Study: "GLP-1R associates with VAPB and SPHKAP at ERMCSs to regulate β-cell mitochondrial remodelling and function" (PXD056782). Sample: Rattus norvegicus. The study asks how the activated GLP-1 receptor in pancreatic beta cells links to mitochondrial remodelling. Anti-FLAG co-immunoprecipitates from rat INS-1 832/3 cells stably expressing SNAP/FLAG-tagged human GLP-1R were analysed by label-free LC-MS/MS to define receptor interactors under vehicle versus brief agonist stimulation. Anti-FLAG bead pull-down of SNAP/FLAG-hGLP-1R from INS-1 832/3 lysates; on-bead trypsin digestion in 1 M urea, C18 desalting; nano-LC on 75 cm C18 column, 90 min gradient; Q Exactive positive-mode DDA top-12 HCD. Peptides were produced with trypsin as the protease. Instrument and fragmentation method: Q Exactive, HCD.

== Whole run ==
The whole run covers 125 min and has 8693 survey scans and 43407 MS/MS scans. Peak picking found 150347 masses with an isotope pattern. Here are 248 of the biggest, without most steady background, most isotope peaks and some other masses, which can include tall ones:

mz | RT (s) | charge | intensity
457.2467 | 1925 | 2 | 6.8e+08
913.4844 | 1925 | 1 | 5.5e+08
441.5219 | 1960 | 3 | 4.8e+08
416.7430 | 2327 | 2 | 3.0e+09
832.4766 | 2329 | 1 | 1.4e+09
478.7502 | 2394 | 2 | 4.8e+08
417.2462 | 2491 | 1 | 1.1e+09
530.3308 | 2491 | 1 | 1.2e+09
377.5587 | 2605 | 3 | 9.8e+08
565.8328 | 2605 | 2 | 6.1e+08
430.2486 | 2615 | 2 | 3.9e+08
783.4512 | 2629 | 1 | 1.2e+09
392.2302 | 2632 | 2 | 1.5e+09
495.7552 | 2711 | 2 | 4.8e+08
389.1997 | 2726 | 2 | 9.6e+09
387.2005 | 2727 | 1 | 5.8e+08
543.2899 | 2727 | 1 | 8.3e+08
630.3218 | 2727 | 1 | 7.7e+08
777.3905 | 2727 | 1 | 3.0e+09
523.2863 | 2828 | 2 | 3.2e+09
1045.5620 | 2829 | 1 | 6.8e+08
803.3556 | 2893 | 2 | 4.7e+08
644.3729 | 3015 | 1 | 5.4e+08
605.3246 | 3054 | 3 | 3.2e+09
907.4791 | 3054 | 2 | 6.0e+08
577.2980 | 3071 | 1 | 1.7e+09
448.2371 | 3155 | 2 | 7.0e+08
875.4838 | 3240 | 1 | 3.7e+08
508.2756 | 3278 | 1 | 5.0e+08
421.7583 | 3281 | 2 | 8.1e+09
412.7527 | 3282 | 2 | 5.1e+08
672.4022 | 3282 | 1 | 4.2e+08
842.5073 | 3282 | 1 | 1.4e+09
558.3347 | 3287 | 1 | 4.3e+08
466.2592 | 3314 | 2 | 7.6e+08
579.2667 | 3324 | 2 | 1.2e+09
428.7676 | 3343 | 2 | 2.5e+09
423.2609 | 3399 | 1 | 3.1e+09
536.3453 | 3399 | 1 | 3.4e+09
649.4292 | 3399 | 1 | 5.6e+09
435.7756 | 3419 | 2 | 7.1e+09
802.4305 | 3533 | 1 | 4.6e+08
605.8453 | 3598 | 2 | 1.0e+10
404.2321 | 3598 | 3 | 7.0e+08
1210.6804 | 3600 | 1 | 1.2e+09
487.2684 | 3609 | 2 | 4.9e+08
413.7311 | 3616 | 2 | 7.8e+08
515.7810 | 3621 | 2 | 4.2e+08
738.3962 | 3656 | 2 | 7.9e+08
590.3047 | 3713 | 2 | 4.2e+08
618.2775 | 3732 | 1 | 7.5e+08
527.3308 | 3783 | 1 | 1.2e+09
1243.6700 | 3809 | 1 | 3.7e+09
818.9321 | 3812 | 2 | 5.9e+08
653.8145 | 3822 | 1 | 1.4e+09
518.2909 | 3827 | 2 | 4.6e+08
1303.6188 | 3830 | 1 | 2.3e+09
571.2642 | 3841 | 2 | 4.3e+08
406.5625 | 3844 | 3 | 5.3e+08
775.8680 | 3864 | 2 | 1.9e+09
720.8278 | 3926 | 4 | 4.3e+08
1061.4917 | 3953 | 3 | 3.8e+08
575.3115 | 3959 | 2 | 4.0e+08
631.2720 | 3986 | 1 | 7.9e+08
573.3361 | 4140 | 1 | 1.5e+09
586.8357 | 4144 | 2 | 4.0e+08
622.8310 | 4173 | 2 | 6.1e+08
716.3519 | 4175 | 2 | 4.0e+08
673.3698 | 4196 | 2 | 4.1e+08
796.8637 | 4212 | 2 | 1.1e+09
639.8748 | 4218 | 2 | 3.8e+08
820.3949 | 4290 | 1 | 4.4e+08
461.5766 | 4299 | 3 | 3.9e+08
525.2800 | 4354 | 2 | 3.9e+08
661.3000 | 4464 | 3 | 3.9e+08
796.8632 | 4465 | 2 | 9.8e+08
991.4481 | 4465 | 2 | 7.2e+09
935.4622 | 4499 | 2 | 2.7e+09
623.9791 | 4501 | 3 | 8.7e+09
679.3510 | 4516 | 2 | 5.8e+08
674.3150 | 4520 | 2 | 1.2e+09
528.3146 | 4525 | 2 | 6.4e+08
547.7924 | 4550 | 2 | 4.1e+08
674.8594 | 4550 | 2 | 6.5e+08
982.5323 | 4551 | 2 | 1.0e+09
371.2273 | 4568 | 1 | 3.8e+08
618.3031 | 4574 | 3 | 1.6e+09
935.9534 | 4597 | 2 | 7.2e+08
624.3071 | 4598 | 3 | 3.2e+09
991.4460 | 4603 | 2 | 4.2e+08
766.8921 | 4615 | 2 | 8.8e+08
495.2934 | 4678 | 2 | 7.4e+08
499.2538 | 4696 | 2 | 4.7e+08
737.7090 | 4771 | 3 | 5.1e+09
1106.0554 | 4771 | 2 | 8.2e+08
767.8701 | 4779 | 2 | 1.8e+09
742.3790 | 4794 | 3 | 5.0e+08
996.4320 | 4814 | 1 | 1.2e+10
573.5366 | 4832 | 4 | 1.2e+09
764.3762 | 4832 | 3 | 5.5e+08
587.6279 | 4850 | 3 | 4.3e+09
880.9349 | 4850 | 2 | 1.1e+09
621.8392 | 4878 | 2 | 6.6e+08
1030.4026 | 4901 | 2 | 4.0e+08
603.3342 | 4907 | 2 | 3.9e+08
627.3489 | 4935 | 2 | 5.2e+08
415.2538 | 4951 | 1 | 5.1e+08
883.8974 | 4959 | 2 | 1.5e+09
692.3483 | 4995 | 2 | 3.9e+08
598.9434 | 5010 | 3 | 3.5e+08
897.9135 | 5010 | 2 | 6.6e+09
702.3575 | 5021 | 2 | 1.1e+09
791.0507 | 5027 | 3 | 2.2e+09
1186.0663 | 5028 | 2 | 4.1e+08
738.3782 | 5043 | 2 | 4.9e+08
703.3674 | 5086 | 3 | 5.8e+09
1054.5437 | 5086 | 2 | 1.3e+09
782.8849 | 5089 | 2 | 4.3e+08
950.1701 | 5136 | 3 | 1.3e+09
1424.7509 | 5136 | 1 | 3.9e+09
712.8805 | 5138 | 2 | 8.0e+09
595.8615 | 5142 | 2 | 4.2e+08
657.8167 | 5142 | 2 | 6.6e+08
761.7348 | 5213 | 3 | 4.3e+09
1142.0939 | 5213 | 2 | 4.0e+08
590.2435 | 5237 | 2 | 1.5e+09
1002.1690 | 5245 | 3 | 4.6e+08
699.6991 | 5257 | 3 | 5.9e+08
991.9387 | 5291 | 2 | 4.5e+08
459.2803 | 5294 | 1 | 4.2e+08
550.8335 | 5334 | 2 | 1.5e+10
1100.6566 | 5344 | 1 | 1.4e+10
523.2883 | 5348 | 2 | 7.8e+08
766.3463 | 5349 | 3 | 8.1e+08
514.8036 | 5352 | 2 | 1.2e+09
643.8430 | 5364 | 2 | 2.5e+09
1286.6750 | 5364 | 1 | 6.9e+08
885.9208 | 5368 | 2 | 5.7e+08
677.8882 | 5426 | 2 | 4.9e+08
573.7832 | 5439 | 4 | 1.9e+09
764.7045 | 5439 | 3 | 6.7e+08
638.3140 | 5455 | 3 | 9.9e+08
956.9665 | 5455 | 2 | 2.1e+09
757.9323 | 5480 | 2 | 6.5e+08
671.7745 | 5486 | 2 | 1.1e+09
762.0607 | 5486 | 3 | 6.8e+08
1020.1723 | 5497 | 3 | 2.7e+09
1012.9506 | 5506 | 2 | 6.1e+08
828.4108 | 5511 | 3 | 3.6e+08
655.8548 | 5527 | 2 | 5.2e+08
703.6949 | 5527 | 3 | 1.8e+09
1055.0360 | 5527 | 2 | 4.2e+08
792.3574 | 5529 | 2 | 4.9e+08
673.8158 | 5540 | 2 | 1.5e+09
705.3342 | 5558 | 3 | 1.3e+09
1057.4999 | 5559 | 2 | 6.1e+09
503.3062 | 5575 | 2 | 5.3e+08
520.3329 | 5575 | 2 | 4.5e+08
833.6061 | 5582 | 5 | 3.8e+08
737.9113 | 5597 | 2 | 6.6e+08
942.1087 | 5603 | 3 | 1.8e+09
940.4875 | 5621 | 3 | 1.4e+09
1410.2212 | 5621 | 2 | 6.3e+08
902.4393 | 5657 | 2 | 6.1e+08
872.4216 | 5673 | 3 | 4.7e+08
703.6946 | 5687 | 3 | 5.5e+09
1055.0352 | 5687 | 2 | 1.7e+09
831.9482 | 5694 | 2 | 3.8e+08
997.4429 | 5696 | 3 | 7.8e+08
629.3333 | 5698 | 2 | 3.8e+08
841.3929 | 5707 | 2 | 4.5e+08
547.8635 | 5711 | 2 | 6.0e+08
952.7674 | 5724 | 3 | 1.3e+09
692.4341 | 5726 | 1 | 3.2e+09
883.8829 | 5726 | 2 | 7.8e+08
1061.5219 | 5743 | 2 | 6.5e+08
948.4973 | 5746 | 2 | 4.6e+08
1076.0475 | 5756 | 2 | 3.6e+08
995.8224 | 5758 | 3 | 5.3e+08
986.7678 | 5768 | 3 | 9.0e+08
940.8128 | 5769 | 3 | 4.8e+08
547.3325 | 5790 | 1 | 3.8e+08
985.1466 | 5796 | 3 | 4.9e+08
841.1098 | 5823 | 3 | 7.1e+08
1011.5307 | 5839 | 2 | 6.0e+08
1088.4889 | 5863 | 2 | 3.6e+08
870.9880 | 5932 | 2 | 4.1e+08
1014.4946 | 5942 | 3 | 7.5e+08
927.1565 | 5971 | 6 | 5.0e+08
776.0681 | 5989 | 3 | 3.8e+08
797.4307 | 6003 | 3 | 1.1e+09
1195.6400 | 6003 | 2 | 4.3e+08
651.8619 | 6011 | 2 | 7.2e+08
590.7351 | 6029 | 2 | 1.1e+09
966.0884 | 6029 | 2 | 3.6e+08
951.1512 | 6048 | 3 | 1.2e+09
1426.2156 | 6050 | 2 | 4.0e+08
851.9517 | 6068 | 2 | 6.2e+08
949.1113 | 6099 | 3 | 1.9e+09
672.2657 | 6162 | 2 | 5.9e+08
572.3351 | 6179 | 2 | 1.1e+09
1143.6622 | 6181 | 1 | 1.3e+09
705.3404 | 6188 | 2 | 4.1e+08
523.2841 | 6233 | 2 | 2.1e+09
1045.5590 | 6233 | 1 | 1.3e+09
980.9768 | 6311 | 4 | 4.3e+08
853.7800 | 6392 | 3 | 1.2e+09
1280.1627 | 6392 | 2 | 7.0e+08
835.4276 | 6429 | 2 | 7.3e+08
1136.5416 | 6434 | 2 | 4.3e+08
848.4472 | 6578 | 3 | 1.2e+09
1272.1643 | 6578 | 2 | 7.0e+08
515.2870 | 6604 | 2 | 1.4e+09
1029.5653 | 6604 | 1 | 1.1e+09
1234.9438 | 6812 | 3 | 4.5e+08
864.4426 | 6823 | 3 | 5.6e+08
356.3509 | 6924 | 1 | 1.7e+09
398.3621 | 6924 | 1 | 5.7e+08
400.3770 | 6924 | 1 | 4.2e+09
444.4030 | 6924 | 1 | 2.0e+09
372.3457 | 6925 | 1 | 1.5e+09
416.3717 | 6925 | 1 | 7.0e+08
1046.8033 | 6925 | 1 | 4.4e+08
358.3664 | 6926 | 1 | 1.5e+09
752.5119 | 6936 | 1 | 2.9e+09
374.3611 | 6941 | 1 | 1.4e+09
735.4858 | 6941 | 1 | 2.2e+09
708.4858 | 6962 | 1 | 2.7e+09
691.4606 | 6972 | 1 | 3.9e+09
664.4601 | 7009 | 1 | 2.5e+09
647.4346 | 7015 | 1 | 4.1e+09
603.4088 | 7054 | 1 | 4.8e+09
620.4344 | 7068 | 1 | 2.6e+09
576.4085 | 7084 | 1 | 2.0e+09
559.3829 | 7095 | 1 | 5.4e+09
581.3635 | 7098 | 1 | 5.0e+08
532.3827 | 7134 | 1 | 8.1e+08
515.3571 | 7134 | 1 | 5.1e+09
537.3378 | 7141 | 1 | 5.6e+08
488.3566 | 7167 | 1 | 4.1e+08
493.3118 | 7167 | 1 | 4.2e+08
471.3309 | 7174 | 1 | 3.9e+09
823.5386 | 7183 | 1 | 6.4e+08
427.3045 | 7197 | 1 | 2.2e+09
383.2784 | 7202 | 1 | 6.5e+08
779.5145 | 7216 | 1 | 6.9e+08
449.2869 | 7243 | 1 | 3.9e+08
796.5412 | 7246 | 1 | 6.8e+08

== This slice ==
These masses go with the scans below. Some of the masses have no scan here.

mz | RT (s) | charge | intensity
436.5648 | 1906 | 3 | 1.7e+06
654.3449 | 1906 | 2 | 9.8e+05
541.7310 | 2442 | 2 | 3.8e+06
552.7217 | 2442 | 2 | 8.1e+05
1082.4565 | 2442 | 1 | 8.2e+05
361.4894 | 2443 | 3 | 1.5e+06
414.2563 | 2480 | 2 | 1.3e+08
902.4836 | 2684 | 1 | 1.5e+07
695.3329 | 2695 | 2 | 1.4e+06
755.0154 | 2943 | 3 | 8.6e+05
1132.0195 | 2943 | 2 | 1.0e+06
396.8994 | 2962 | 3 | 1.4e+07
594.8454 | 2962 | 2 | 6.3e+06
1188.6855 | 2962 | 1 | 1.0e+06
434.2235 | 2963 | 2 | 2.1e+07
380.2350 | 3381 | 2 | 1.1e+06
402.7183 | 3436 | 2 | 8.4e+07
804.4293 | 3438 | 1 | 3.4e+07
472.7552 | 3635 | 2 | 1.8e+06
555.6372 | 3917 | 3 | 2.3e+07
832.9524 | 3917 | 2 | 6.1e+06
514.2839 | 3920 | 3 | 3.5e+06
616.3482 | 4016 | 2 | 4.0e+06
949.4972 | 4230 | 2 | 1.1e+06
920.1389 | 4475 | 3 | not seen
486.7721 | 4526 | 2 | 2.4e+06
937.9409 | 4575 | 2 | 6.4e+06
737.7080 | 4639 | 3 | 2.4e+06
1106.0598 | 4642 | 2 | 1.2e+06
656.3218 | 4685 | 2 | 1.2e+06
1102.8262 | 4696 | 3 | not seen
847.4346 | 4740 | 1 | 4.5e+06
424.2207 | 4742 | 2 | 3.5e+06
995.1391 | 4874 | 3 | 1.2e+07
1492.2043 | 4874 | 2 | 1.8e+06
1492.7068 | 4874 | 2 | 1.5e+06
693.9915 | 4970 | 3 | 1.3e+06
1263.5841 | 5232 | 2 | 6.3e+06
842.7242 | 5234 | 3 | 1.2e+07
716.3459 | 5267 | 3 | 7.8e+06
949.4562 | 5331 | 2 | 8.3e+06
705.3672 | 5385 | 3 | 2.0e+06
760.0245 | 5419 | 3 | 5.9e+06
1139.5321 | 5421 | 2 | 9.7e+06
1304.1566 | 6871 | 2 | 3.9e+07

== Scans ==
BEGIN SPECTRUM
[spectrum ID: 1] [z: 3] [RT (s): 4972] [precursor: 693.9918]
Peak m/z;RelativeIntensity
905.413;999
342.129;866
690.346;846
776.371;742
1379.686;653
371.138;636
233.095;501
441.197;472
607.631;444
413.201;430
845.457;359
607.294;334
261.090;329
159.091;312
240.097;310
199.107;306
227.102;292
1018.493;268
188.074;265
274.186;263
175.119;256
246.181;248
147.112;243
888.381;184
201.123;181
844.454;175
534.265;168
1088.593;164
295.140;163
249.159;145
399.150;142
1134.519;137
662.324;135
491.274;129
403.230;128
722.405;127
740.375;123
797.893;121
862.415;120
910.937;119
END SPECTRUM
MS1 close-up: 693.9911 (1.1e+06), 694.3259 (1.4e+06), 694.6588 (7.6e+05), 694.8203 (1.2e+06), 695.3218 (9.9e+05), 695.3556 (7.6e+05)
Sequence: MEPEDVPADDMKDFTIVK 90%
Ions assigned:
ion	m/z
y(1)	147.112
a(2)	233.095
y(2)	246.181
b(2)	261.090
PED internal	342.129
PADD internal	399.150
PEDV internal	441.197
y(8)++	491.274
y(16)+++	607.294
y(16)+++ isotope	607.631
y(12)++	690.346
y(6)	722.405
y(12)	1379.686

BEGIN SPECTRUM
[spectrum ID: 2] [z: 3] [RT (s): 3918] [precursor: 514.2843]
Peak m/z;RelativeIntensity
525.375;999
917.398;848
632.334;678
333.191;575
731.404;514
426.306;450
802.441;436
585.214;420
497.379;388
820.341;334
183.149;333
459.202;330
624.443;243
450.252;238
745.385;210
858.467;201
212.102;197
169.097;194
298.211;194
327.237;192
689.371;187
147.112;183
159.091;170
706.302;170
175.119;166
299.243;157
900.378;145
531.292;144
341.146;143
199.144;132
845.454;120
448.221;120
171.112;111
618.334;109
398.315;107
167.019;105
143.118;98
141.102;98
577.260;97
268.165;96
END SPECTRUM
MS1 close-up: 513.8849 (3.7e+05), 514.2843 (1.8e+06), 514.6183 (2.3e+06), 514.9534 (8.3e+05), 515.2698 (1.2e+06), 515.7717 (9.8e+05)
Sequence: KVVVVVPNEEDWK 99%
Ions assigned:
ion	m/z
y(1)	147.112
imm W	159.091
VV internal	199.144
PN internal	212.102
VVV internal	298.211
a(3)	299.243
b(3)	327.237
y(2)	333.191
PNE internal	341.146
a(4)	398.315
b(4)	426.306
y(3)	448.221
y(7)++	459.202
a(5)	497.379
b(5)	525.375
y(4)	577.260
PNEED internal	585.214
b(6)	624.443
y(5)	706.302
y(6)	820.341
y(7)-NH3	900.378
y(7)	917.398

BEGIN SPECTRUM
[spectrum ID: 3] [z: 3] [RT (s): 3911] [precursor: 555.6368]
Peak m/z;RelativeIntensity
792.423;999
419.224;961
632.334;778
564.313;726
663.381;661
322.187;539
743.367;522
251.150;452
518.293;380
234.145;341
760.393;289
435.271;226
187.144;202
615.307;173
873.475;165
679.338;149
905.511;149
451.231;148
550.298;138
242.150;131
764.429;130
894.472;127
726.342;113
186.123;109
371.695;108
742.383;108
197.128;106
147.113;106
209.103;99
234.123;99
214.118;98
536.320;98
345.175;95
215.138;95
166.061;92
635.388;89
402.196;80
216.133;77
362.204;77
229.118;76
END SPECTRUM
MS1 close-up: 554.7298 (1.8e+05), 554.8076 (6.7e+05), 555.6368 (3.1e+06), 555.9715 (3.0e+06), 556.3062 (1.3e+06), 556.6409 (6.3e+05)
Sequence: IHALEVELQNVGQSK 99%
Ions assigned:
ion	m/z
y(1)	147.113
NV-CO internal	186.123
HA internal	209.103
NV internal	214.118
y(2)-H2O	216.133
EV internal	229.118
y(2)	234.145
LQ internal	242.150
b(2)	251.150
b(3)	322.187
y(3)-NH3	345.175
y(3)	362.204
y(7)-H2O++	371.695
y(4)-NH3	402.196
y(4)	419.224
b(4)	435.271
HALE internal	451.231
y(5)	518.293
a(5)	536.320
b(5)	564.313
y(6)-NH3	615.307
y(6)	632.334
a(6)	635.388
b(6)	663.381
y(7)-H2O	742.383
y(7)-NH3	743.367
y(7)	760.393
a(7)	764.429
b(7)	792.423
y(8)	873.475
b(8)	905.511

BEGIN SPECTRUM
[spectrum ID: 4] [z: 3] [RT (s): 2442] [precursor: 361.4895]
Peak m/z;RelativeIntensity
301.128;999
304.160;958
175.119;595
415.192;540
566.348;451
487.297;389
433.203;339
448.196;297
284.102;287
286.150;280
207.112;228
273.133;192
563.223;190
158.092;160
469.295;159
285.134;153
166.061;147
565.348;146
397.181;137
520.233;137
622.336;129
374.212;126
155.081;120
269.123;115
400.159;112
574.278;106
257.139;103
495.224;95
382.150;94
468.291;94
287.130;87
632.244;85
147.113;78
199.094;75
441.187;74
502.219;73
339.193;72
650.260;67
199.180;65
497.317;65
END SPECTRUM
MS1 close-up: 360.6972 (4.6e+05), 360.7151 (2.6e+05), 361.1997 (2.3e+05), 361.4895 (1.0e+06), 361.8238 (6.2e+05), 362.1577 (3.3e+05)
Sequence: YHFDSEER 99%
Ions assigned:
ion	m/z
y(1)-NH3	158.092
y(1)	175.119
HF-CO internal	257.139
a(2)	273.133
HF internal	285.134
y(2)-H2O	286.150
b(2)	301.128
y(2)	304.160
HFD internal	400.159
y(3)-H2O	415.192
y(3)	433.203
b(3)	448.196
y(4)-H2O	502.219
y(4)	520.233
b(4)	563.223
b(5)-H2O	632.244
b(5)	650.260

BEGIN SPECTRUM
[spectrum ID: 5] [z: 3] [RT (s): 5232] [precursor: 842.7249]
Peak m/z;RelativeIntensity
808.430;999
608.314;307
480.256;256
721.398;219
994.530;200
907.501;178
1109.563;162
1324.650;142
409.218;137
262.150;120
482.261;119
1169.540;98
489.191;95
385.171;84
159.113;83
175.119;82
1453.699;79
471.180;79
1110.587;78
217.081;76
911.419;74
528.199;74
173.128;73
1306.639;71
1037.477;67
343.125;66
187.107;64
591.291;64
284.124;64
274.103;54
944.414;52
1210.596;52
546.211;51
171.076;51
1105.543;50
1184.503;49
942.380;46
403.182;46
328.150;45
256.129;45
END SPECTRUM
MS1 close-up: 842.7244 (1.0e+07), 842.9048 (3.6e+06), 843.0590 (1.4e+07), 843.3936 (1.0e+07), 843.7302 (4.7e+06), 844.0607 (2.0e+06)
Sequence: GDTSGAGPETSLEGGTDSVSLQAFSR 99%
Ions assigned:
ion	m/z
SV-CO internal	159.113
y(1)	175.119
SV internal	187.107
DT internal	217.081
y(2)	262.150
b(3)	274.103
GPE internal	284.124
PET internal	328.150
b(4)-H2O	343.125
GPET internal	385.171
TDSV internal	403.182
y(3)	409.218
b(6)-H2O	471.180
y(4)	480.256
b(6)	489.191
b(7)-H2O	528.199
b(7)	546.211
y(5)-NH3	591.291
y(5)	608.314
y(6)	721.398
y(7)	808.430
y(8)	907.501
b(11)-H2O	942.380
y(9)	994.530
y(10)	1109.563
b(13)-H2O	1184.503
y(11)	1210.596
y(13)-H2O	1306.639
y(13)	1324.650
y(14)	1453.699

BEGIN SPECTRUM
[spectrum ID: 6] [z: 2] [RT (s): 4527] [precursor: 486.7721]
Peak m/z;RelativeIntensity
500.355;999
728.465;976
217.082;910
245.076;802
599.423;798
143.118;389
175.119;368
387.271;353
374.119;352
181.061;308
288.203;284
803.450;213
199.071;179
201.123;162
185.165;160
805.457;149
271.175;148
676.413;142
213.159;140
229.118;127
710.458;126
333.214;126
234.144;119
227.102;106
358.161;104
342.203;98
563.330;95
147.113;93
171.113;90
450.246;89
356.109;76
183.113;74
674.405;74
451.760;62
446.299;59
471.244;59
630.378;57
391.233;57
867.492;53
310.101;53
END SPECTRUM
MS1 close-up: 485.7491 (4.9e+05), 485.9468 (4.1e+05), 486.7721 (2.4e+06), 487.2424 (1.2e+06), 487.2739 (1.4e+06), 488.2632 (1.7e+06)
Sequence: DEEVLVLR 99%
Ions assigned:
ion	m/z
y(1)	175.119
VL-CO internal	185.165
EV-CO internal	201.123
VL internal	213.159
a(2)	217.082
EV internal	229.118
b(2)	245.076
y(2)-NH3	271.175
y(2)	288.203
EVL internal	342.203
b(3)-H2O	356.109
EEV internal	358.161
b(3)	374.119
y(3)	387.271
EEVL internal	471.244
y(4)	500.355
y(5)	599.423
y(6)-H2O	710.458
y(6)	728.465

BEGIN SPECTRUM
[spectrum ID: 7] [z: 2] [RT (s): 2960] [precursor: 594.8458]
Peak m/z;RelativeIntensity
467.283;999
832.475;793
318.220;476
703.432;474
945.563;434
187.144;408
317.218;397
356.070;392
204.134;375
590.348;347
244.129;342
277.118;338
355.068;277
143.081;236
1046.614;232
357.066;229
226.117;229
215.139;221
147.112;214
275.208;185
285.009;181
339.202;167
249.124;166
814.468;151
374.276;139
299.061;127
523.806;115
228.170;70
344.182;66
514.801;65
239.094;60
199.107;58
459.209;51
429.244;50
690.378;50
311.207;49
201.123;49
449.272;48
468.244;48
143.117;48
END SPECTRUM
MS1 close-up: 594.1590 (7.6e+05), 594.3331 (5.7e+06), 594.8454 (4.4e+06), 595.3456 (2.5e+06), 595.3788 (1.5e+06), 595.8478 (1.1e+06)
Sequence: AATLELSEVKK 99%
Ions assigned:
ion	m/z
b(2)	143.081
y(1)	147.112
TL-CO internal	187.144
LS internal	201.123
TL internal	215.139
b(3)-H2O	226.117
VK internal	228.170
b(3)	244.129
y(2)	275.208
b(4)-H2O	339.202
TLE internal	344.182
y(3)	374.276
ELSE internal	459.209
b(5)-H2O	468.244
y(9)-H2O++	514.801
y(9)++	523.806
y(5)	590.348
y(6)	703.432
y(7)-H2O	814.468
y(7)	832.475
y(8)	945.563
y(9)	1046.614

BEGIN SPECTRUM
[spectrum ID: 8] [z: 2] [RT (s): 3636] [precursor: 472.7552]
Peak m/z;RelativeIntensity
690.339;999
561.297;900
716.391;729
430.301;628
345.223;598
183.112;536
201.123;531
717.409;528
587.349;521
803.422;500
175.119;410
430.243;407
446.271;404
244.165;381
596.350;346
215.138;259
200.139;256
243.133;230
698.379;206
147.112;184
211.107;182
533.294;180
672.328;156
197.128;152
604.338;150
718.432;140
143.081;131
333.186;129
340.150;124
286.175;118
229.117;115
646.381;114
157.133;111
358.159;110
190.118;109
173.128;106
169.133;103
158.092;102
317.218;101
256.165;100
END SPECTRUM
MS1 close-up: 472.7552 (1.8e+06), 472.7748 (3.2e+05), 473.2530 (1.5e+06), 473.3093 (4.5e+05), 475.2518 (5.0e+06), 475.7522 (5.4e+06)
Sequence: EVELEGIR 95%
Ions assigned:
ion	m/z
y(1)-NH3	158.092
y(1)	175.119
a(2)	201.123
b(2)-H2O	211.107
b(2)	229.117
b(3)-H2O	340.150
y(3)	345.223
b(3)	358.159
y(5)	587.349
y(6)-H2O	698.379
y(6)	716.391

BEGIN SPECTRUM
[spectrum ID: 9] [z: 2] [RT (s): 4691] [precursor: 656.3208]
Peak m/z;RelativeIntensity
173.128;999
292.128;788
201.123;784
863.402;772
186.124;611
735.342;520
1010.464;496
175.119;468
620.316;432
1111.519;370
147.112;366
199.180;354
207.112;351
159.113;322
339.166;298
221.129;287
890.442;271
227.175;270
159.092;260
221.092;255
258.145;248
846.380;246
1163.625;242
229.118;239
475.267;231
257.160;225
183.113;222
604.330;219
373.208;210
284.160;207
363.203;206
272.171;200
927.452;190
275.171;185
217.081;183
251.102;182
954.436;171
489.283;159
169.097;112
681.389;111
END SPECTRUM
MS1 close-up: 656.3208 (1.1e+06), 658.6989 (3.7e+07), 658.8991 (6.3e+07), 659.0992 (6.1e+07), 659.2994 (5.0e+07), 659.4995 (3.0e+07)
Sequence: SLTFQDMNLSR 99%
Ions assigned:
ion	m/z
a(2)	173.128
y(1)	175.119
b(2)-H2O	183.113
b(2)	201.123
b(3)-H2O	284.160
y(4)	489.283
y(5)	620.316
y(6)	735.342
y(7)-NH3	846.380
y(7)	863.402
y(8)	1010.464
y(9)	1111.519

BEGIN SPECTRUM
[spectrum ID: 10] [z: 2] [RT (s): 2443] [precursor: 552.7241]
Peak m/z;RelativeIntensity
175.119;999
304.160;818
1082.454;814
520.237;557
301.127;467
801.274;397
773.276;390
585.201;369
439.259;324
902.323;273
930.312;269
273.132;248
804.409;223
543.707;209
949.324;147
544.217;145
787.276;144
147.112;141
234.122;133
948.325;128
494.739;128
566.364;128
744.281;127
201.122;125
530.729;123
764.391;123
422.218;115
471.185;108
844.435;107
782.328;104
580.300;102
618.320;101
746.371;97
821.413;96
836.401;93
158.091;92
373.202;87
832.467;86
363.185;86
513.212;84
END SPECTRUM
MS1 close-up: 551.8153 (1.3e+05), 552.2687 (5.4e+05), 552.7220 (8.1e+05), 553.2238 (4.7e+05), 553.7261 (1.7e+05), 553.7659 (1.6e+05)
Relative to scan 4, this peptide measures about 21.99 Da heavier. The peaks in common include scan 4's b(2), y(1), y(2) and y(4). Shifted by that mass: scan 4's b(4) to 585.201.
Sequence: YHFDSEER with a sodium ion in place of a proton (+21.982 Da); the site is not settled 90%
Ions assigned:
ion	m/z
y(1)-NH3	158.091
y(1)	175.119
a(2)	273.132
b(2)	301.127
y(2)	304.160
y(7)++	471.185
y(4)	520.237
prec-H2O++	543.707
b(4)	585.201
a(6)	773.276
y(6)-NH3	787.276
b(6)	801.274
a(7)	902.323
b(7)	930.312

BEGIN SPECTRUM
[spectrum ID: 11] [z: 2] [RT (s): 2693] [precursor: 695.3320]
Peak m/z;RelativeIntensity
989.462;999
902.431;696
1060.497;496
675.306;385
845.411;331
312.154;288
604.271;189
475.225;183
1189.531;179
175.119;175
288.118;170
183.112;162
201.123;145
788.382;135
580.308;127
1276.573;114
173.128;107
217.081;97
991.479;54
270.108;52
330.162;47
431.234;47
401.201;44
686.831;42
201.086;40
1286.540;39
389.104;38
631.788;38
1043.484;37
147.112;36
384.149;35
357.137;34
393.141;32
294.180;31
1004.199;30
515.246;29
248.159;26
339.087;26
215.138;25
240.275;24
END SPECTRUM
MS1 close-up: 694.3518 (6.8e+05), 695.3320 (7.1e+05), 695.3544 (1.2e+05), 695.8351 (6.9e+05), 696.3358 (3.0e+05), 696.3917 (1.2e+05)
Sequence: LSEASGGLAENGER 99%
Ions assigned:
ion	m/z
a(2)	173.128
y(1)	175.119
b(2)-H2O	183.112
EA internal	201.086
b(2)	201.123
SE internal	217.081
SEA-H2O internal	270.108
SEA internal	288.118
b(3)-H2O	312.154
b(3)	330.162
b(4)	401.201
y(4)	475.225
y(5)	604.271
y(6)	675.306
y(7)	788.382
y(8)	845.411
y(9)	902.431
y(10)	989.462
y(11)-NH3	1043.484
y(11)	1060.497
y(12)	1189.531
y(13)	1276.573

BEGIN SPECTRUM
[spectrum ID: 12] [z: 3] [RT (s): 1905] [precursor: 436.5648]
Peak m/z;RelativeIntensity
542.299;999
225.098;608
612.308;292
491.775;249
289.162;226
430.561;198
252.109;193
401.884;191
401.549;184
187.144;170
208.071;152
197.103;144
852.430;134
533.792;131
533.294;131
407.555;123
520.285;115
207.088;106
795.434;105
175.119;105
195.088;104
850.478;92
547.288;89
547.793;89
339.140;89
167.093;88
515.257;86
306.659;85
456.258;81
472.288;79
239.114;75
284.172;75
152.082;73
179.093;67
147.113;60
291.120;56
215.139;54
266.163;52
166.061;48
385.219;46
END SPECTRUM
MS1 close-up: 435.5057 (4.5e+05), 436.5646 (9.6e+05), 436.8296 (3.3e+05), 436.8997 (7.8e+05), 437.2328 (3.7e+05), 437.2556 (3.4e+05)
Sequence: SHTITRPPENR 99%
Ions assigned:
ion	m/z
y(1)	175.119
TI-CO internal	187.144
a(2)	197.103
b(2)-H2O	207.088
TI internal	215.139
b(2)	225.098
HT internal	239.114
y(2)	289.162
y(5)++	306.659
y(10)+++	407.555
prec-H2O+++	430.561
TITR internal	472.288
y(8)++	491.775
y(4)	515.257
y(9)-H2O++	533.294
y(9)-H2O++ isotope	533.792
y(9)++	542.299
y(5)	612.308
y(7)-NH3	852.430

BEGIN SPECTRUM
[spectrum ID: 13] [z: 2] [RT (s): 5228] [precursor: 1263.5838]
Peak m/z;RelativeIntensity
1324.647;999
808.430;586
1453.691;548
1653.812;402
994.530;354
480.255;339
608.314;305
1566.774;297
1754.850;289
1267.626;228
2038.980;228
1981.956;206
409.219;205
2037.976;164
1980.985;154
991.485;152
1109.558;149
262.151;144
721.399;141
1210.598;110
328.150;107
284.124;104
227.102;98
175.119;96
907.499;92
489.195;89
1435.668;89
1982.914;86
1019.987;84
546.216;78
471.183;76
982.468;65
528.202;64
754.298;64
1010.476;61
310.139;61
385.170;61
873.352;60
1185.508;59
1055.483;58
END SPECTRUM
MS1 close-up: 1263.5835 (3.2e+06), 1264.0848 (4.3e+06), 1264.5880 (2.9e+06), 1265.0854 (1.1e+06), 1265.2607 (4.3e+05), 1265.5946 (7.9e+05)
The same neutral mass as scan 5, at another charge and at about the same time. The peaks in common include that scan's y(6), y(7), y(8), y(9), y(10), y(11), y(13) and y(14).
Sequence: GDTSGAGPETSLEGGTDSVSLQAFSR 99%
Ions assigned:
ion	m/z
y(1)	175.119
PE internal	227.102
y(2)	262.151
GPE internal	284.124
PET-H2O internal	310.139
PET internal	328.150
GPET internal	385.170
y(3)	409.219
b(6)-H2O	471.183
y(4)	480.255
b(6)	489.195
b(7)-H2O	528.202
b(7)	546.216
y(5)	608.314
y(6)	721.399
b(9)-H2O	754.298
y(7)	808.430
b(10)	873.352
y(8)	907.499
y(19)-NH3++	982.468
y(9)	994.530
y(20)-H2O++	1010.476
y(10)	1109.558
y(11)	1210.598
y(12)	1267.626
y(13)	1324.647
y(14)-H2O	1435.668
y(14)	1453.691
y(15)	1566.774
y(16)	1653.812
y(17)	1754.850
y(20)	2037.976
y(20) isotope	2038.980

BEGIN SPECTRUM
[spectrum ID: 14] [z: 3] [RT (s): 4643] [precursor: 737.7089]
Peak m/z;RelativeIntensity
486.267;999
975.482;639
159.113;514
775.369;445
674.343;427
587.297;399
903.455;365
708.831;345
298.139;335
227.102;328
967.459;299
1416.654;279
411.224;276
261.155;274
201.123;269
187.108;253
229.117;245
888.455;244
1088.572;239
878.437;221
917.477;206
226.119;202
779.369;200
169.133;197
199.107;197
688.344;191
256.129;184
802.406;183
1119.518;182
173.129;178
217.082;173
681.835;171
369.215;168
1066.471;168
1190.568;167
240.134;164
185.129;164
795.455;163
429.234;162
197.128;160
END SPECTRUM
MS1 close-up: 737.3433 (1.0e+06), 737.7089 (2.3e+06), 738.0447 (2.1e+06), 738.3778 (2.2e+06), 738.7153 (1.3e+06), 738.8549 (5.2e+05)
Sequence: LDVTLGPVPEASETQSTPQNK 99%
Ions assigned:
ion	m/z
a(2)	201.123
b(2)	229.117
y(2)	261.155
PEA internal	298.139
TLGP internal	369.215
b(4)-H2O	411.224
b(4)	429.234
y(4)	486.267
y(6)	674.343
y(13)++	708.831
b(8)	795.455
y(7)	802.406
y(8)	903.455
y(10)	1119.518
y(11)	1190.568
y(13)	1416.654

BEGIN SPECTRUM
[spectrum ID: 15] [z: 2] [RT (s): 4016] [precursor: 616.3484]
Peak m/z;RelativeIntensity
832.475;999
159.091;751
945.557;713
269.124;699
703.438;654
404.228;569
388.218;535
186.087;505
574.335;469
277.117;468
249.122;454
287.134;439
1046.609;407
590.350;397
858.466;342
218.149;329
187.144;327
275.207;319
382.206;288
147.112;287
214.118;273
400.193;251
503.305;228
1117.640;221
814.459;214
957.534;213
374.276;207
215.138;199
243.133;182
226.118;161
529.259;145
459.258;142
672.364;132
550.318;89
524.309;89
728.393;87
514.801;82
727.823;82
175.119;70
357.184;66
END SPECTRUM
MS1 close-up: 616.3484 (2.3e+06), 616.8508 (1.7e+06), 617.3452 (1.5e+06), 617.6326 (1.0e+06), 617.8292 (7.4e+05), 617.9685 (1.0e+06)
Against scan 7, this peptide measures about 43.01 Da heavier. Shared peaks include that scan's y(1), y(2), y(3), y(5), y(6), y(7), y(8) and y(9). Shifted by that mass: scan 7's b(2) to 186.087, b(3) to 287.134.
Sequence: (+43.01)-AATLELSEVKK 90%
Ions assigned:
ion	m/z
y(1)	147.112
b(2)	186.087
TL-CO internal	187.144
TL internal	215.138
LE internal	243.133
b(3)-H2O	269.124
y(2)	275.207
b(3)	287.134
y(3)	374.276
b(4)-H2O	382.206
y(9)-H2O++	514.801
b(5)	529.259
y(10)-H2O++	550.318
y(5)	590.350
y(6)	703.438
y(7)-H2O	814.459
y(7)	832.475
y(8)	945.557
y(9)	1046.609
y(10)	1117.640

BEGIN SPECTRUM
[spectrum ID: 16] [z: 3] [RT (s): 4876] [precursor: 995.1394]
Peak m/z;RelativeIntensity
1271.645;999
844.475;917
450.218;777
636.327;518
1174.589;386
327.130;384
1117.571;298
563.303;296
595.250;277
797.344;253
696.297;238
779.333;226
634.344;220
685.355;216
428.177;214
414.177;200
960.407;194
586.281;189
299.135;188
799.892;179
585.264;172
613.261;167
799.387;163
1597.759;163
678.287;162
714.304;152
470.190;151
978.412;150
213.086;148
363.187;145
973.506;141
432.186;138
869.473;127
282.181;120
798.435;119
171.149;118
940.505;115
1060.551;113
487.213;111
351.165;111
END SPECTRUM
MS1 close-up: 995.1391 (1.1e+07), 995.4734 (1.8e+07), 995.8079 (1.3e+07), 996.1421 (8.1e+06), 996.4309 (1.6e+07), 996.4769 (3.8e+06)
Sequence: VVQGSDVLAADSDEPDNPGGSEPLAISSEK 99%
Ions assigned:
ion	m/z
a(2)	171.149
PD internal	213.086
PLA internal	282.181
PGGS internal	299.135
PDN internal	327.130
y(3)	363.187
PGGSE internal	428.177
y(4)	450.218
y(5)	563.303
b(6)	586.281
y(6)	634.344
y(13)++	636.327
b(7)	685.355
b(8)	798.435
y(16)++	799.387
y(16)++ isotope	799.892
y(8)	844.475
b(9)	869.473
b(10)	940.505
y(9)	973.506
y(10)	1060.551
y(11)	1117.571
y(12)	1174.589
y(13)	1271.645
y(16)	1597.759

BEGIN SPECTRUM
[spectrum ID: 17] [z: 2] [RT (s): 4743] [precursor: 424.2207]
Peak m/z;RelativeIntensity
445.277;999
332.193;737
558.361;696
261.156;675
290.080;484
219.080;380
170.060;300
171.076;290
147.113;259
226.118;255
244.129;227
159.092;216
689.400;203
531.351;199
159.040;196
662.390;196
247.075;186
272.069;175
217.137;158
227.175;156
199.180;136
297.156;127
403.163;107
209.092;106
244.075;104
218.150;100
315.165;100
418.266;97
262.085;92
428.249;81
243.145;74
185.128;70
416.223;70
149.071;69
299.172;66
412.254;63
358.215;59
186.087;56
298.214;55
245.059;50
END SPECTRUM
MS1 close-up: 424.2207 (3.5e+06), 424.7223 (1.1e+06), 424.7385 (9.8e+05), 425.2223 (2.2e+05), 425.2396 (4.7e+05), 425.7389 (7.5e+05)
Sequence: (+43.01)-DMLLANK 90%
Ions assigned:
ion	m/z
y(1)	147.113
b(1)	159.040
LA internal	185.128
AN internal	186.087
LL-CO internal	199.180
LL internal	227.175
y(2)-H2O	243.145
y(2)-NH3	244.129
y(2)	261.156
a(2)	262.085
b(2)-H2O	272.069
b(2)	290.080
LLA internal	298.214
LAN internal	299.172
y(3)-NH3	315.165
y(3)	332.193
MLL internal	358.215
b(3)	403.163
LLAN internal	412.254
y(4)-NH3	428.249
y(4)	445.277
y(5)	558.361
y(6)	689.400

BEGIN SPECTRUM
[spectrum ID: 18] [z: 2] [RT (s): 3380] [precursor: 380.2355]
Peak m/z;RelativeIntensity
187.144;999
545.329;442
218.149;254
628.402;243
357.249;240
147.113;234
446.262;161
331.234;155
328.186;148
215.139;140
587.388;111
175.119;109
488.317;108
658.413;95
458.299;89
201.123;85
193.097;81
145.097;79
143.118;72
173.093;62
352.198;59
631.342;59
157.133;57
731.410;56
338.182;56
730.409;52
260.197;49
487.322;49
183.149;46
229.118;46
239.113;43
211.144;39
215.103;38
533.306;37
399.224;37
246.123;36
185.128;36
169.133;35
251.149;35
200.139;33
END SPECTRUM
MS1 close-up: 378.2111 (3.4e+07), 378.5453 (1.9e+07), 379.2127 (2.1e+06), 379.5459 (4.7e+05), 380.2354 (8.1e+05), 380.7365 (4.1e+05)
Sequence: TLVDIAK 90%
Ions assigned:
ion	m/z
y(1)	147.113
IA-CO internal	157.133
IA internal	185.128
a(2)	187.144
y(2)-H2O	200.139
y(2)-NH3	201.123
VD internal	215.103
b(2)	215.139
y(2)	218.149
DI internal	229.118
LVD internal	328.186
y(3)	331.234
VDIA internal	399.224
y(4)	446.262
y(5)	545.329
y(6)	658.413

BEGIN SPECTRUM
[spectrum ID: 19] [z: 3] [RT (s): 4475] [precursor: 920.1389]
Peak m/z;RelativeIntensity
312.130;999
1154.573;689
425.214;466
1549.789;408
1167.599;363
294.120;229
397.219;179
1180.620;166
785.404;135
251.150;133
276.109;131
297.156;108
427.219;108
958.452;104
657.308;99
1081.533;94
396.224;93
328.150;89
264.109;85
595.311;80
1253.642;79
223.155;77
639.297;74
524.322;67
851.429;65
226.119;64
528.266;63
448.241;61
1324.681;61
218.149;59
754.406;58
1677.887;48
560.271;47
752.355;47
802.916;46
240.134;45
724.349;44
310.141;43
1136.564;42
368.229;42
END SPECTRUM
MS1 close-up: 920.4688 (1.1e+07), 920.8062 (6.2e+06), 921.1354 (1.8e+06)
Sequence: SSHLPTEVTEKPQAVPVSFEFTEAK 99%
Ions assigned:
ion	m/z
y(2)	218.149
HL-CO internal	223.155
PQ internal	226.119
HL internal	251.150
b(3)-H2O	294.120
PQA internal	297.156
PTE-H2O internal	310.141
b(3)	312.130
PTE internal	328.150
PQAV internal	396.224
a(4)	397.219
b(4)	425.214
PTEV internal	427.219
y(4)	448.241
PTEVT internal	528.266
PVSFE internal	560.271
y(5)	595.311
PTEVTE internal	657.308
y(6)	724.349
b(7)	752.355
b(15)++	802.916
b(8)	851.429
y(8)	958.452
y(10)-H2O	1136.564
y(10)	1154.573
y(21)++	1167.599
y(11)	1253.642
y(12)	1324.681
y(14)	1549.789
y(15)	1677.887

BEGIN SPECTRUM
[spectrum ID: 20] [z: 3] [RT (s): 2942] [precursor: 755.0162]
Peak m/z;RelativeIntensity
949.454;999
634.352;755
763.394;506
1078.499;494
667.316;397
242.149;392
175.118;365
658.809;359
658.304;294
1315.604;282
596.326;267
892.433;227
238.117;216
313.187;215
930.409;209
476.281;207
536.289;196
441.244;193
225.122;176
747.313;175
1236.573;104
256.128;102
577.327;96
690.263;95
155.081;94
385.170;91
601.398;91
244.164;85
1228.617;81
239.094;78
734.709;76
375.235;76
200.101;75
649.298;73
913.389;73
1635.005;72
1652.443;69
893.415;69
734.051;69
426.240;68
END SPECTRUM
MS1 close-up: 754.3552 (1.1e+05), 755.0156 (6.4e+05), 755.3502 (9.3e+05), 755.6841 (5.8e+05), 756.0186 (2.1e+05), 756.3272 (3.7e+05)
Sequence: LQAQTSEGDPGTEGEEGTTTVR 99%
Ions assigned:
ion	m/z
PG internal	155.081
y(1)	175.118
QA internal	200.101
b(2)-NH3	225.122
PGT-H2O internal	238.117
b(2)	242.149
PGT internal	256.128
b(3)	313.187
y(3)	375.235
PGTE internal	385.170
b(4)	441.244
y(4)	476.281
y(5)	577.327
y(6)	634.352
y(13)-H2O++	658.304
y(13)-NH3++	658.809
y(13)++	667.316
y(7)	763.394
y(8)	892.433
b(9)-NH3	913.389
b(9)	930.409
y(9)	949.454
y(10)	1078.499
y(12)	1236.573
y(13)-H2O	1315.604

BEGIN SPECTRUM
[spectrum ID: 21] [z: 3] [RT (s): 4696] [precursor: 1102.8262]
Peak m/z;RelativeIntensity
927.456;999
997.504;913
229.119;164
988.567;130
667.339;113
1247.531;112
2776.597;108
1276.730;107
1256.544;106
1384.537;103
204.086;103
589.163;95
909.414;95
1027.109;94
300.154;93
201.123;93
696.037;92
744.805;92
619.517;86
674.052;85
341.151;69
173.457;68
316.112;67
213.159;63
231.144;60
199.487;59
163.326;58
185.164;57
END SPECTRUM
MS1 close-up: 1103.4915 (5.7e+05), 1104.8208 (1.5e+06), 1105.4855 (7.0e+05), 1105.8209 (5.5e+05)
Sequence: no confident match

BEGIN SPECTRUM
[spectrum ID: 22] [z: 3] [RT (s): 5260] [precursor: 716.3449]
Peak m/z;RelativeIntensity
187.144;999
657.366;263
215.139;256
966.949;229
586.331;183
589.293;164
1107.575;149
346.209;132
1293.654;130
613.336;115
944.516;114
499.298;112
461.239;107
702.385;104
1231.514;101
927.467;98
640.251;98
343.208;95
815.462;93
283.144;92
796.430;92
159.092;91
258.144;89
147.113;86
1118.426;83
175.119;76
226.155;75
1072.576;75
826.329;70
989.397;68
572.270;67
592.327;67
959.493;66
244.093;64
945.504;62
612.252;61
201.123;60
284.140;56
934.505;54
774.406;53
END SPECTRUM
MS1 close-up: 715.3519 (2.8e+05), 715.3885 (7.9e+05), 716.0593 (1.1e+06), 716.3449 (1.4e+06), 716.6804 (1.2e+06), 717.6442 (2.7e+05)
Sequence: TLMENQHWYELIQDAQK 99%
Ions assigned:
ion	m/z
y(1)	147.113
imm W	159.092
a(2)	187.144
b(2)	215.139
EN internal	244.093
y(2)-NH3	258.144
y(3)	346.209
y(4)	461.239
y(5)-NH3	572.270
y(5)	589.293
y(6)	702.385
y(7)	815.462
y(8)-NH3	927.467
y(8)	944.516
y(15)++	966.949
y(9)	1107.575
y(10)	1293.654

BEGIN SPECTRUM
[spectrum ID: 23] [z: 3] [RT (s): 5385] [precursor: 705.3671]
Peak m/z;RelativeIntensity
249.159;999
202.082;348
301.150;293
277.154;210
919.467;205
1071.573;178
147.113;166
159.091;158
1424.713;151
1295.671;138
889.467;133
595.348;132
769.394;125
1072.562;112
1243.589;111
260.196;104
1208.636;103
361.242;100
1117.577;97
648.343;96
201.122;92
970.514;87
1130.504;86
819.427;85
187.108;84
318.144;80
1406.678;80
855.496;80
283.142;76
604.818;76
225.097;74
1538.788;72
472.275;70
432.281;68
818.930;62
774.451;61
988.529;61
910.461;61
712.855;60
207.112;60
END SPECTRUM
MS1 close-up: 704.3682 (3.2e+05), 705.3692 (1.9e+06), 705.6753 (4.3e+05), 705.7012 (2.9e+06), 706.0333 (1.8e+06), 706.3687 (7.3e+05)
Sequence: YLSNVIESHTDFIYATIK 99%
Ions assigned:
ion	m/z
y(1)	147.113
LS internal	201.122
SN internal	202.082
SH internal	225.097
a(2)	249.159
y(2)	260.196
b(2)	277.154
SNV internal	301.150
y(3)	361.242
y(4)	432.281
y(5)	595.348
y(10)++	604.818
y(11)++	648.343
y(12)++	712.855
y(13)++	769.394
y(14)++	818.930
b(7)	819.427
y(7)	855.496
y(16)-H2O++	910.461
y(16)++	919.467
y(8)	970.514
y(9)	1071.573
y(10)	1208.636
y(11)	1295.671
b(12)	1406.678
y(12)	1424.713

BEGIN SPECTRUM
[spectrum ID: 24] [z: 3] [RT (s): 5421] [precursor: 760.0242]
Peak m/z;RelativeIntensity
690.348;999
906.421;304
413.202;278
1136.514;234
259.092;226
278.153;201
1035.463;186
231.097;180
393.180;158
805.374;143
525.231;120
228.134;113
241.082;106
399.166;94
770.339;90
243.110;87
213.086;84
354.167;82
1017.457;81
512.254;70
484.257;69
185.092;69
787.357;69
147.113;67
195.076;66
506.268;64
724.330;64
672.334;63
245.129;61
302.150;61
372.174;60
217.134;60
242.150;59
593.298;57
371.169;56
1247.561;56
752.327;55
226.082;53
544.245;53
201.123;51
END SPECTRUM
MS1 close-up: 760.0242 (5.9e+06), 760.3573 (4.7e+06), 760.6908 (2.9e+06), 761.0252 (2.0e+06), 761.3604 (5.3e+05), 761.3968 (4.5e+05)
Sequence: EELNGPFLNQTETDPSLDMK 99%
Ions assigned:
ion	m/z
y(1)	147.113
PS internal	185.092
SL internal	201.123
DP internal	213.086
PF-CO internal	217.134
LN internal	228.134
a(2)	231.097
b(2)-H2O	241.082
NQ internal	243.110
PF internal	245.129
b(2)	259.092
y(2)	278.153
GPF internal	302.150
b(3)-H2O	354.167
b(3)	372.174
y(3)	393.180
DPSL internal	413.202
y(4)	506.268
b(5)-H2O	525.231
PSLDM internal	544.245
y(5)	593.298
y(6)-H2O	672.334
y(6)	690.348
b(7)-NH3	770.339
b(7)	787.357
y(7)	805.374
y(8)	906.421
y(9)-H2O	1017.457
y(9)	1035.463
y(10)	1136.514

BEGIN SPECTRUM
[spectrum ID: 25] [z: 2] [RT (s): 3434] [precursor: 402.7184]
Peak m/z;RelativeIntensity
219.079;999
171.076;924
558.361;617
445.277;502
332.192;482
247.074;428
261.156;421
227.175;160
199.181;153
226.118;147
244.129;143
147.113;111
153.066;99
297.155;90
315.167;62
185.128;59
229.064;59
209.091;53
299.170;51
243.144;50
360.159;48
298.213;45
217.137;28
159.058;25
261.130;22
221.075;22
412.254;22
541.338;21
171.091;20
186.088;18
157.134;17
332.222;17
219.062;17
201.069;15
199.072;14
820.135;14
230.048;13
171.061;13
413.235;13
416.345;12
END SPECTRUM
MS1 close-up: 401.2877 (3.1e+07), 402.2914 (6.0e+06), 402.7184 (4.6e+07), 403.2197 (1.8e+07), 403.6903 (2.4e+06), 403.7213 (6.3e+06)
Against scan 17, this peptide measures about 43.00 Da lighter. Shared peaks include scan 17's y(1), y(2), y(3), y(4) and y(5). Moved by the same mass: scan 17's b(2) to 247.074, b(3) to 360.159.
Sequence: DMLLANK 99%
Ions assigned:
ion	m/z
y(1)	147.113
LA-CO internal	157.134
LA internal	185.128
AN internal	186.088
LL-CO internal	199.181
a(2)	219.079
LL internal	227.175
b(2)-H2O	229.064
y(2)-H2O	243.144
y(2)-NH3	244.129
b(2)	247.074
y(2)	261.156
LLA internal	298.213
LAN internal	299.170
y(3)-NH3	315.167
y(3)	332.192
b(3)	360.159
LLAN internal	412.254
y(4)	445.277
y(5)-NH3	541.338
y(5)	558.361

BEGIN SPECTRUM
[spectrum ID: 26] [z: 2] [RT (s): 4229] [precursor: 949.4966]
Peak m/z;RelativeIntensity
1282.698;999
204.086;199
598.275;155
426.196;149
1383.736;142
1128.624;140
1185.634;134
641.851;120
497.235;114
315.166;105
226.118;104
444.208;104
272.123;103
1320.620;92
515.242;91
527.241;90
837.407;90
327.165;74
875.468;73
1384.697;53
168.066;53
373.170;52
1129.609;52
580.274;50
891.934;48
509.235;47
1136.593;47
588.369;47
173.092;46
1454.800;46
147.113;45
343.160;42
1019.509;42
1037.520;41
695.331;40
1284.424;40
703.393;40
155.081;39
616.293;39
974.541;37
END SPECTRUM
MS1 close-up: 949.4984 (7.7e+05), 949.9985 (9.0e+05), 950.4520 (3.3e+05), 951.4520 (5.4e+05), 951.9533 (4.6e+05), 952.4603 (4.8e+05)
Sequence: ATAAEATPGPGVTADAASIVK 99%
Ions assigned:
ion	m/z
y(1)	147.113
b(2)-H2O	155.081
b(2)	173.092
b(3)-H2O	226.118
AAE internal	272.123
b(4)	315.166
ATPG internal	327.165
AAEA internal	343.160
TAAE internal	373.170
b(5)-H2O	426.196
b(5)	444.208
b(6)-H2O	497.235
b(6)	515.242
y(6)	588.369
b(7)-H2O	598.275
b(7)	616.293
y(14)++	641.851
b(8)-H2O	695.331
y(7)	703.393
y(9)	875.468
y(10)	974.541
y(12)	1128.624
y(13)	1185.634
y(14)	1282.698
y(15)	1383.736
y(16)	1454.800

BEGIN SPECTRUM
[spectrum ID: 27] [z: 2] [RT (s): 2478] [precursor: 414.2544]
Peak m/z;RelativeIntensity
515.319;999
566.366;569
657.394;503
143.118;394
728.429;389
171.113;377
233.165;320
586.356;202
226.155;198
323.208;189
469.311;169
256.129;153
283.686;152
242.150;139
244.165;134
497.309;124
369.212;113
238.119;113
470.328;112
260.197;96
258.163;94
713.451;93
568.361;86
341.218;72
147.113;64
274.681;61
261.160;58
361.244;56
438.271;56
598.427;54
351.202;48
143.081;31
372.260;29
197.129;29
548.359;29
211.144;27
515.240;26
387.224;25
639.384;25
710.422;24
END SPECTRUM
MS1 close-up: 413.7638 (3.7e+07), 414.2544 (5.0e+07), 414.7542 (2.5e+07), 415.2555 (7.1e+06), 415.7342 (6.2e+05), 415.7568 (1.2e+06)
Sequence: VAAAPGTLK 99%
Ions assigned:
ion	m/z
AA internal	143.081
a(2)	143.118
y(1)	147.113
b(2)	171.113
PGT-H2O internal	238.119
b(3)	242.150
PGT internal	256.129
y(5)++	258.163
y(2)	260.197
y(3)	361.244
PGTL internal	369.212
y(5)-H2O	497.309
y(5)	515.319
y(6)	586.356
y(7)-H2O	639.384
y(7)	657.394
y(8)-H2O	710.422
y(8)	728.429

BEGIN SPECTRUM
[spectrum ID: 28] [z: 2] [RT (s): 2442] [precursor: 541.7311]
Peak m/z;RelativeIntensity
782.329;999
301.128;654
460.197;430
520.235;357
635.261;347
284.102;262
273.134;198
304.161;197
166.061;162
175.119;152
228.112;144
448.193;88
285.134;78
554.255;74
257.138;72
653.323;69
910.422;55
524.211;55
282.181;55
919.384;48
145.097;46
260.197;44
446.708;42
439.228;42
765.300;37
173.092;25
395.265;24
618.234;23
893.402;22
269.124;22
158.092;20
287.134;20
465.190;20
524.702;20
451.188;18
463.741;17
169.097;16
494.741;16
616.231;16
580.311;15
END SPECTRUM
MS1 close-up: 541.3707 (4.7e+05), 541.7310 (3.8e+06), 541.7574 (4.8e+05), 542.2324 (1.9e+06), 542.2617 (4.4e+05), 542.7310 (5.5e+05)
The same neutral mass as scan 4, at another charge and at about the same time. Shared peaks include scan 4's b(2), b(3), y(1), y(2) and y(4).
Sequence: YHFDSEER 99%
Ions assigned:
ion	m/z
y(1)-NH3	158.092
y(1)	175.119
HF-CO internal	257.138
a(2)	273.134
HF internal	285.134
y(2)-NH3	287.134
b(2)	301.128
y(2)	304.161
b(3)	448.193
y(7)-H2O++	451.188
y(7)++	460.197
y(4)	520.235
y(5)-NH3	618.234
y(5)	635.261
y(6)-NH3	765.300
y(6)	782.329
y(7)	919.384
Looks chimeric with: TAQEVDTYR/2 at m/z 541.76, with b(2) 173.092, y(3) 439.228, y(4) 554.255, y(5) 653.323, y(7) 910.422

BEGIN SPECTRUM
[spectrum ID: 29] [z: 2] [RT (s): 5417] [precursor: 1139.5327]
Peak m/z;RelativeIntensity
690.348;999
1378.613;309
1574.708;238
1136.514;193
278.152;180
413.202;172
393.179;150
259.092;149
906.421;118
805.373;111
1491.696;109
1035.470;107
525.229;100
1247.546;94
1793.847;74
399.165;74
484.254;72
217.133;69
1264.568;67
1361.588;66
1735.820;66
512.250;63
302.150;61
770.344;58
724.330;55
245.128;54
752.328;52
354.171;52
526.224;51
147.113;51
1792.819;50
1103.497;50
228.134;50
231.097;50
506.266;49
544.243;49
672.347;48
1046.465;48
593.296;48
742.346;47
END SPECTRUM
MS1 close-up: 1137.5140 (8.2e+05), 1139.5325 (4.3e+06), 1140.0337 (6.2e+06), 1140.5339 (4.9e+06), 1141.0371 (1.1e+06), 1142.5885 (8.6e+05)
The same neutral mass as scan 24, at another charge and at about the same time. The peaks in common include scan 24's y(3), y(4), y(5), y(6), y(7), y(8), y(9) and y(10).
Sequence: EELNGPFLNQTETDPSLDMK 99%
Ions assigned:
ion	m/z
y(1)	147.113
PF-CO internal	217.133
LN internal	228.134
a(2)	231.097
PF internal	245.128
b(2)	259.092
y(2)	278.152
GPF internal	302.150
y(3)	393.179
DPSL internal	413.202
y(4)	506.266
b(5)-H2O	525.229
PSLDM internal	544.243
y(5)	593.296
y(6)	690.348
y(7)	805.373
y(8)	906.421
y(9)	1035.470
y(10)	1136.514
y(11)-NH3	1247.546
y(11)	1264.568
y(12)-NH3	1361.588
y(12)	1378.613
y(13)	1491.696
y(15)	1735.820

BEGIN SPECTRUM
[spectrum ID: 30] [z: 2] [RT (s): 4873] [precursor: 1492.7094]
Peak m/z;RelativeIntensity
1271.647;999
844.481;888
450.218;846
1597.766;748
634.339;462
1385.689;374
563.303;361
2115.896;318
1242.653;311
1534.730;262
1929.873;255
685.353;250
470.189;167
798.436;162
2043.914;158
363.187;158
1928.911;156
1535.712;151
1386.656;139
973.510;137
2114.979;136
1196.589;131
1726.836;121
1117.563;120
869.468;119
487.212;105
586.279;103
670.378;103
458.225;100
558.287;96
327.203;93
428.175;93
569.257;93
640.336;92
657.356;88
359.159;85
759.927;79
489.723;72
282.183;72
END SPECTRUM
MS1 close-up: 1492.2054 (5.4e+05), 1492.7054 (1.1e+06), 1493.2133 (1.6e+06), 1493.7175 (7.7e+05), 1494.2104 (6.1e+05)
Sequence: VVQGSDVLAADSDEPDNPGGSEPLAISSEK isolated at M+1 99%
Ions assigned:
ion	m/z
PLA internal	282.183
b(3)	327.203
y(3)	363.187
PGGSE internal	428.175
y(4)	450.218
a(6)	558.287
y(5)	563.303
b(6)-NH3	569.257
b(6)	586.279
y(6)	634.339
a(7)	657.356
b(7)	685.353
b(8)	798.436
y(8)	844.481
b(9)	869.468
y(9)	973.510
y(11)	1117.563
y(13)	1271.647
y(14)	1385.689
b(14)	1386.656
y(16)	1597.766
y(17)	1726.836
y(20)	2043.914

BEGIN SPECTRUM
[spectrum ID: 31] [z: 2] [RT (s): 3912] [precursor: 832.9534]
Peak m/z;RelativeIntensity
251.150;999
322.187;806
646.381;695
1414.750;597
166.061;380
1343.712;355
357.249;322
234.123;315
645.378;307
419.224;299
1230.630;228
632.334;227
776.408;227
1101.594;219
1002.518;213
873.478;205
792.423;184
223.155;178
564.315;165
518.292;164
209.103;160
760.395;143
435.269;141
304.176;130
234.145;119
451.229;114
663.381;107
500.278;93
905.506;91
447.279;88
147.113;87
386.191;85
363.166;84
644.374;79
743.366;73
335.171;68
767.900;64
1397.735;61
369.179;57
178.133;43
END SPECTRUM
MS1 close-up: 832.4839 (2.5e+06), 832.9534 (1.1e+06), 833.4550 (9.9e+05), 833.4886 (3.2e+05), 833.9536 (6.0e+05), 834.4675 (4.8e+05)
The same neutral mass as scan 3, in a different charge state and at about the same time. Shared peaks include scan 3's b(8), y(1), y(2), y(4), y(5), y(6), y(7) and y(8).
Sequence: IHALEVELQNVGQSK 99%
Ions assigned:
ion	m/z
y(1)	147.113
HA internal	209.103
a(2)	223.155
y(2)	234.145
b(2)	251.150
b(3)-H2O	304.176
b(3)	322.187
y(4)	419.224
b(4)	435.269
HALE internal	451.229
y(5)-H2O	500.278
y(5)	518.292
b(5)	564.315
y(6)	632.334
b(6)	663.381
y(7)-NH3	743.366
y(7)	760.395
y(14)-NH3++	767.900
y(14)++	776.408
b(7)	792.423
y(8)	873.478
b(8)	905.506
y(9)	1002.518
y(10)	1101.594
y(11)	1230.630
y(12)	1343.712
y(13)-NH3	1397.735
y(13)	1414.750

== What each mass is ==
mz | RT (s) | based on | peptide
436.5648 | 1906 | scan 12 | SHTITRPPENR
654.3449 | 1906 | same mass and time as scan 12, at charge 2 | SHTITRPPENR
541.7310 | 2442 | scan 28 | YHFDSEER
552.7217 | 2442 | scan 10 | YHFDSEER with a sodium ion in place of a proton (+21.982 Da); the site is not settled
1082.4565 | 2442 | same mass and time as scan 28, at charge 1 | YHFDSEER
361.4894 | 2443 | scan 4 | YHFDSEER
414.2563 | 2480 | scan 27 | VAAAPGTLK
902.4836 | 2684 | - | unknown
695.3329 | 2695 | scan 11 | LSEASGGLAENGER
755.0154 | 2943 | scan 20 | LQAQTSEGDPGTEGEEGTTTVR
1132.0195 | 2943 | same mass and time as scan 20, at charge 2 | LQAQTSEGDPGTEGEEGTTTVR
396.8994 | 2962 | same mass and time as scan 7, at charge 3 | AATLELSEVKK
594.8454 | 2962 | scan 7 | AATLELSEVKK
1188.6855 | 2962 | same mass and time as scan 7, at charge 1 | AATLELSEVKK
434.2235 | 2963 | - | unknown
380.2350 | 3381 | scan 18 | TLVDIAK
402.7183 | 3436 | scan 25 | DMLLANK
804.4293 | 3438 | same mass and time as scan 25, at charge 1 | DMLLANK
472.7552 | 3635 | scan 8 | EVELEGIR
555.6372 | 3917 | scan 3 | IHALEVELQNVGQSK
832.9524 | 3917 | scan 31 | IHALEVELQNVGQSK
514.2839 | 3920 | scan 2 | KVVVVVPNEEDWK
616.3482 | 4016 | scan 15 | (+43.01)-AATLELSEVKK
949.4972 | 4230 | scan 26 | ATAAEATPGPGVTADAASIVK
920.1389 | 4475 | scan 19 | SSHLPTEVTEKPQAVPVSFEFTEAK
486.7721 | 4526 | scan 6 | DEEVLVLR
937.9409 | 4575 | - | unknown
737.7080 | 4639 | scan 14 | LDVTLGPVPEASETQSTPQNK
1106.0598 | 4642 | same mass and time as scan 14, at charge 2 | LDVTLGPVPEASETQSTPQNK
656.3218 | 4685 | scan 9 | SLTFQDMNLSR
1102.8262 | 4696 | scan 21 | unknown
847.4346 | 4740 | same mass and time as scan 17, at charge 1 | (+43.01)-DMLLANK
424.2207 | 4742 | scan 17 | (+43.01)-DMLLANK
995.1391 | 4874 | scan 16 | VVQGSDVLAADSDEPDNPGGSEPLAISSEK
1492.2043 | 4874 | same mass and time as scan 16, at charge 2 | VVQGSDVLAADSDEPDNPGGSEPLAISSEK
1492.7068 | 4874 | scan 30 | VVQGSDVLAADSDEPDNPGGSEPLAISSEK isolated at M+1
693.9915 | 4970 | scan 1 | MEPEDVPADDMKDFTIVK
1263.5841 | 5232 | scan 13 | GDTSGAGPETSLEGGTDSVSLQAFSR
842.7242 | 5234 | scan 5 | GDTSGAGPETSLEGGTDSVSLQAFSR
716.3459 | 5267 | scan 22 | TLMENQHWYELIQDAQK
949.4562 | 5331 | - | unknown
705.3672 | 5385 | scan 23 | YLSNVIESHTDFIYATIK
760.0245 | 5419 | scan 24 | EELNGPFLNQTETDPSLDMK
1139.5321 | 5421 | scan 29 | EELNGPFLNQTETDPSLDMK
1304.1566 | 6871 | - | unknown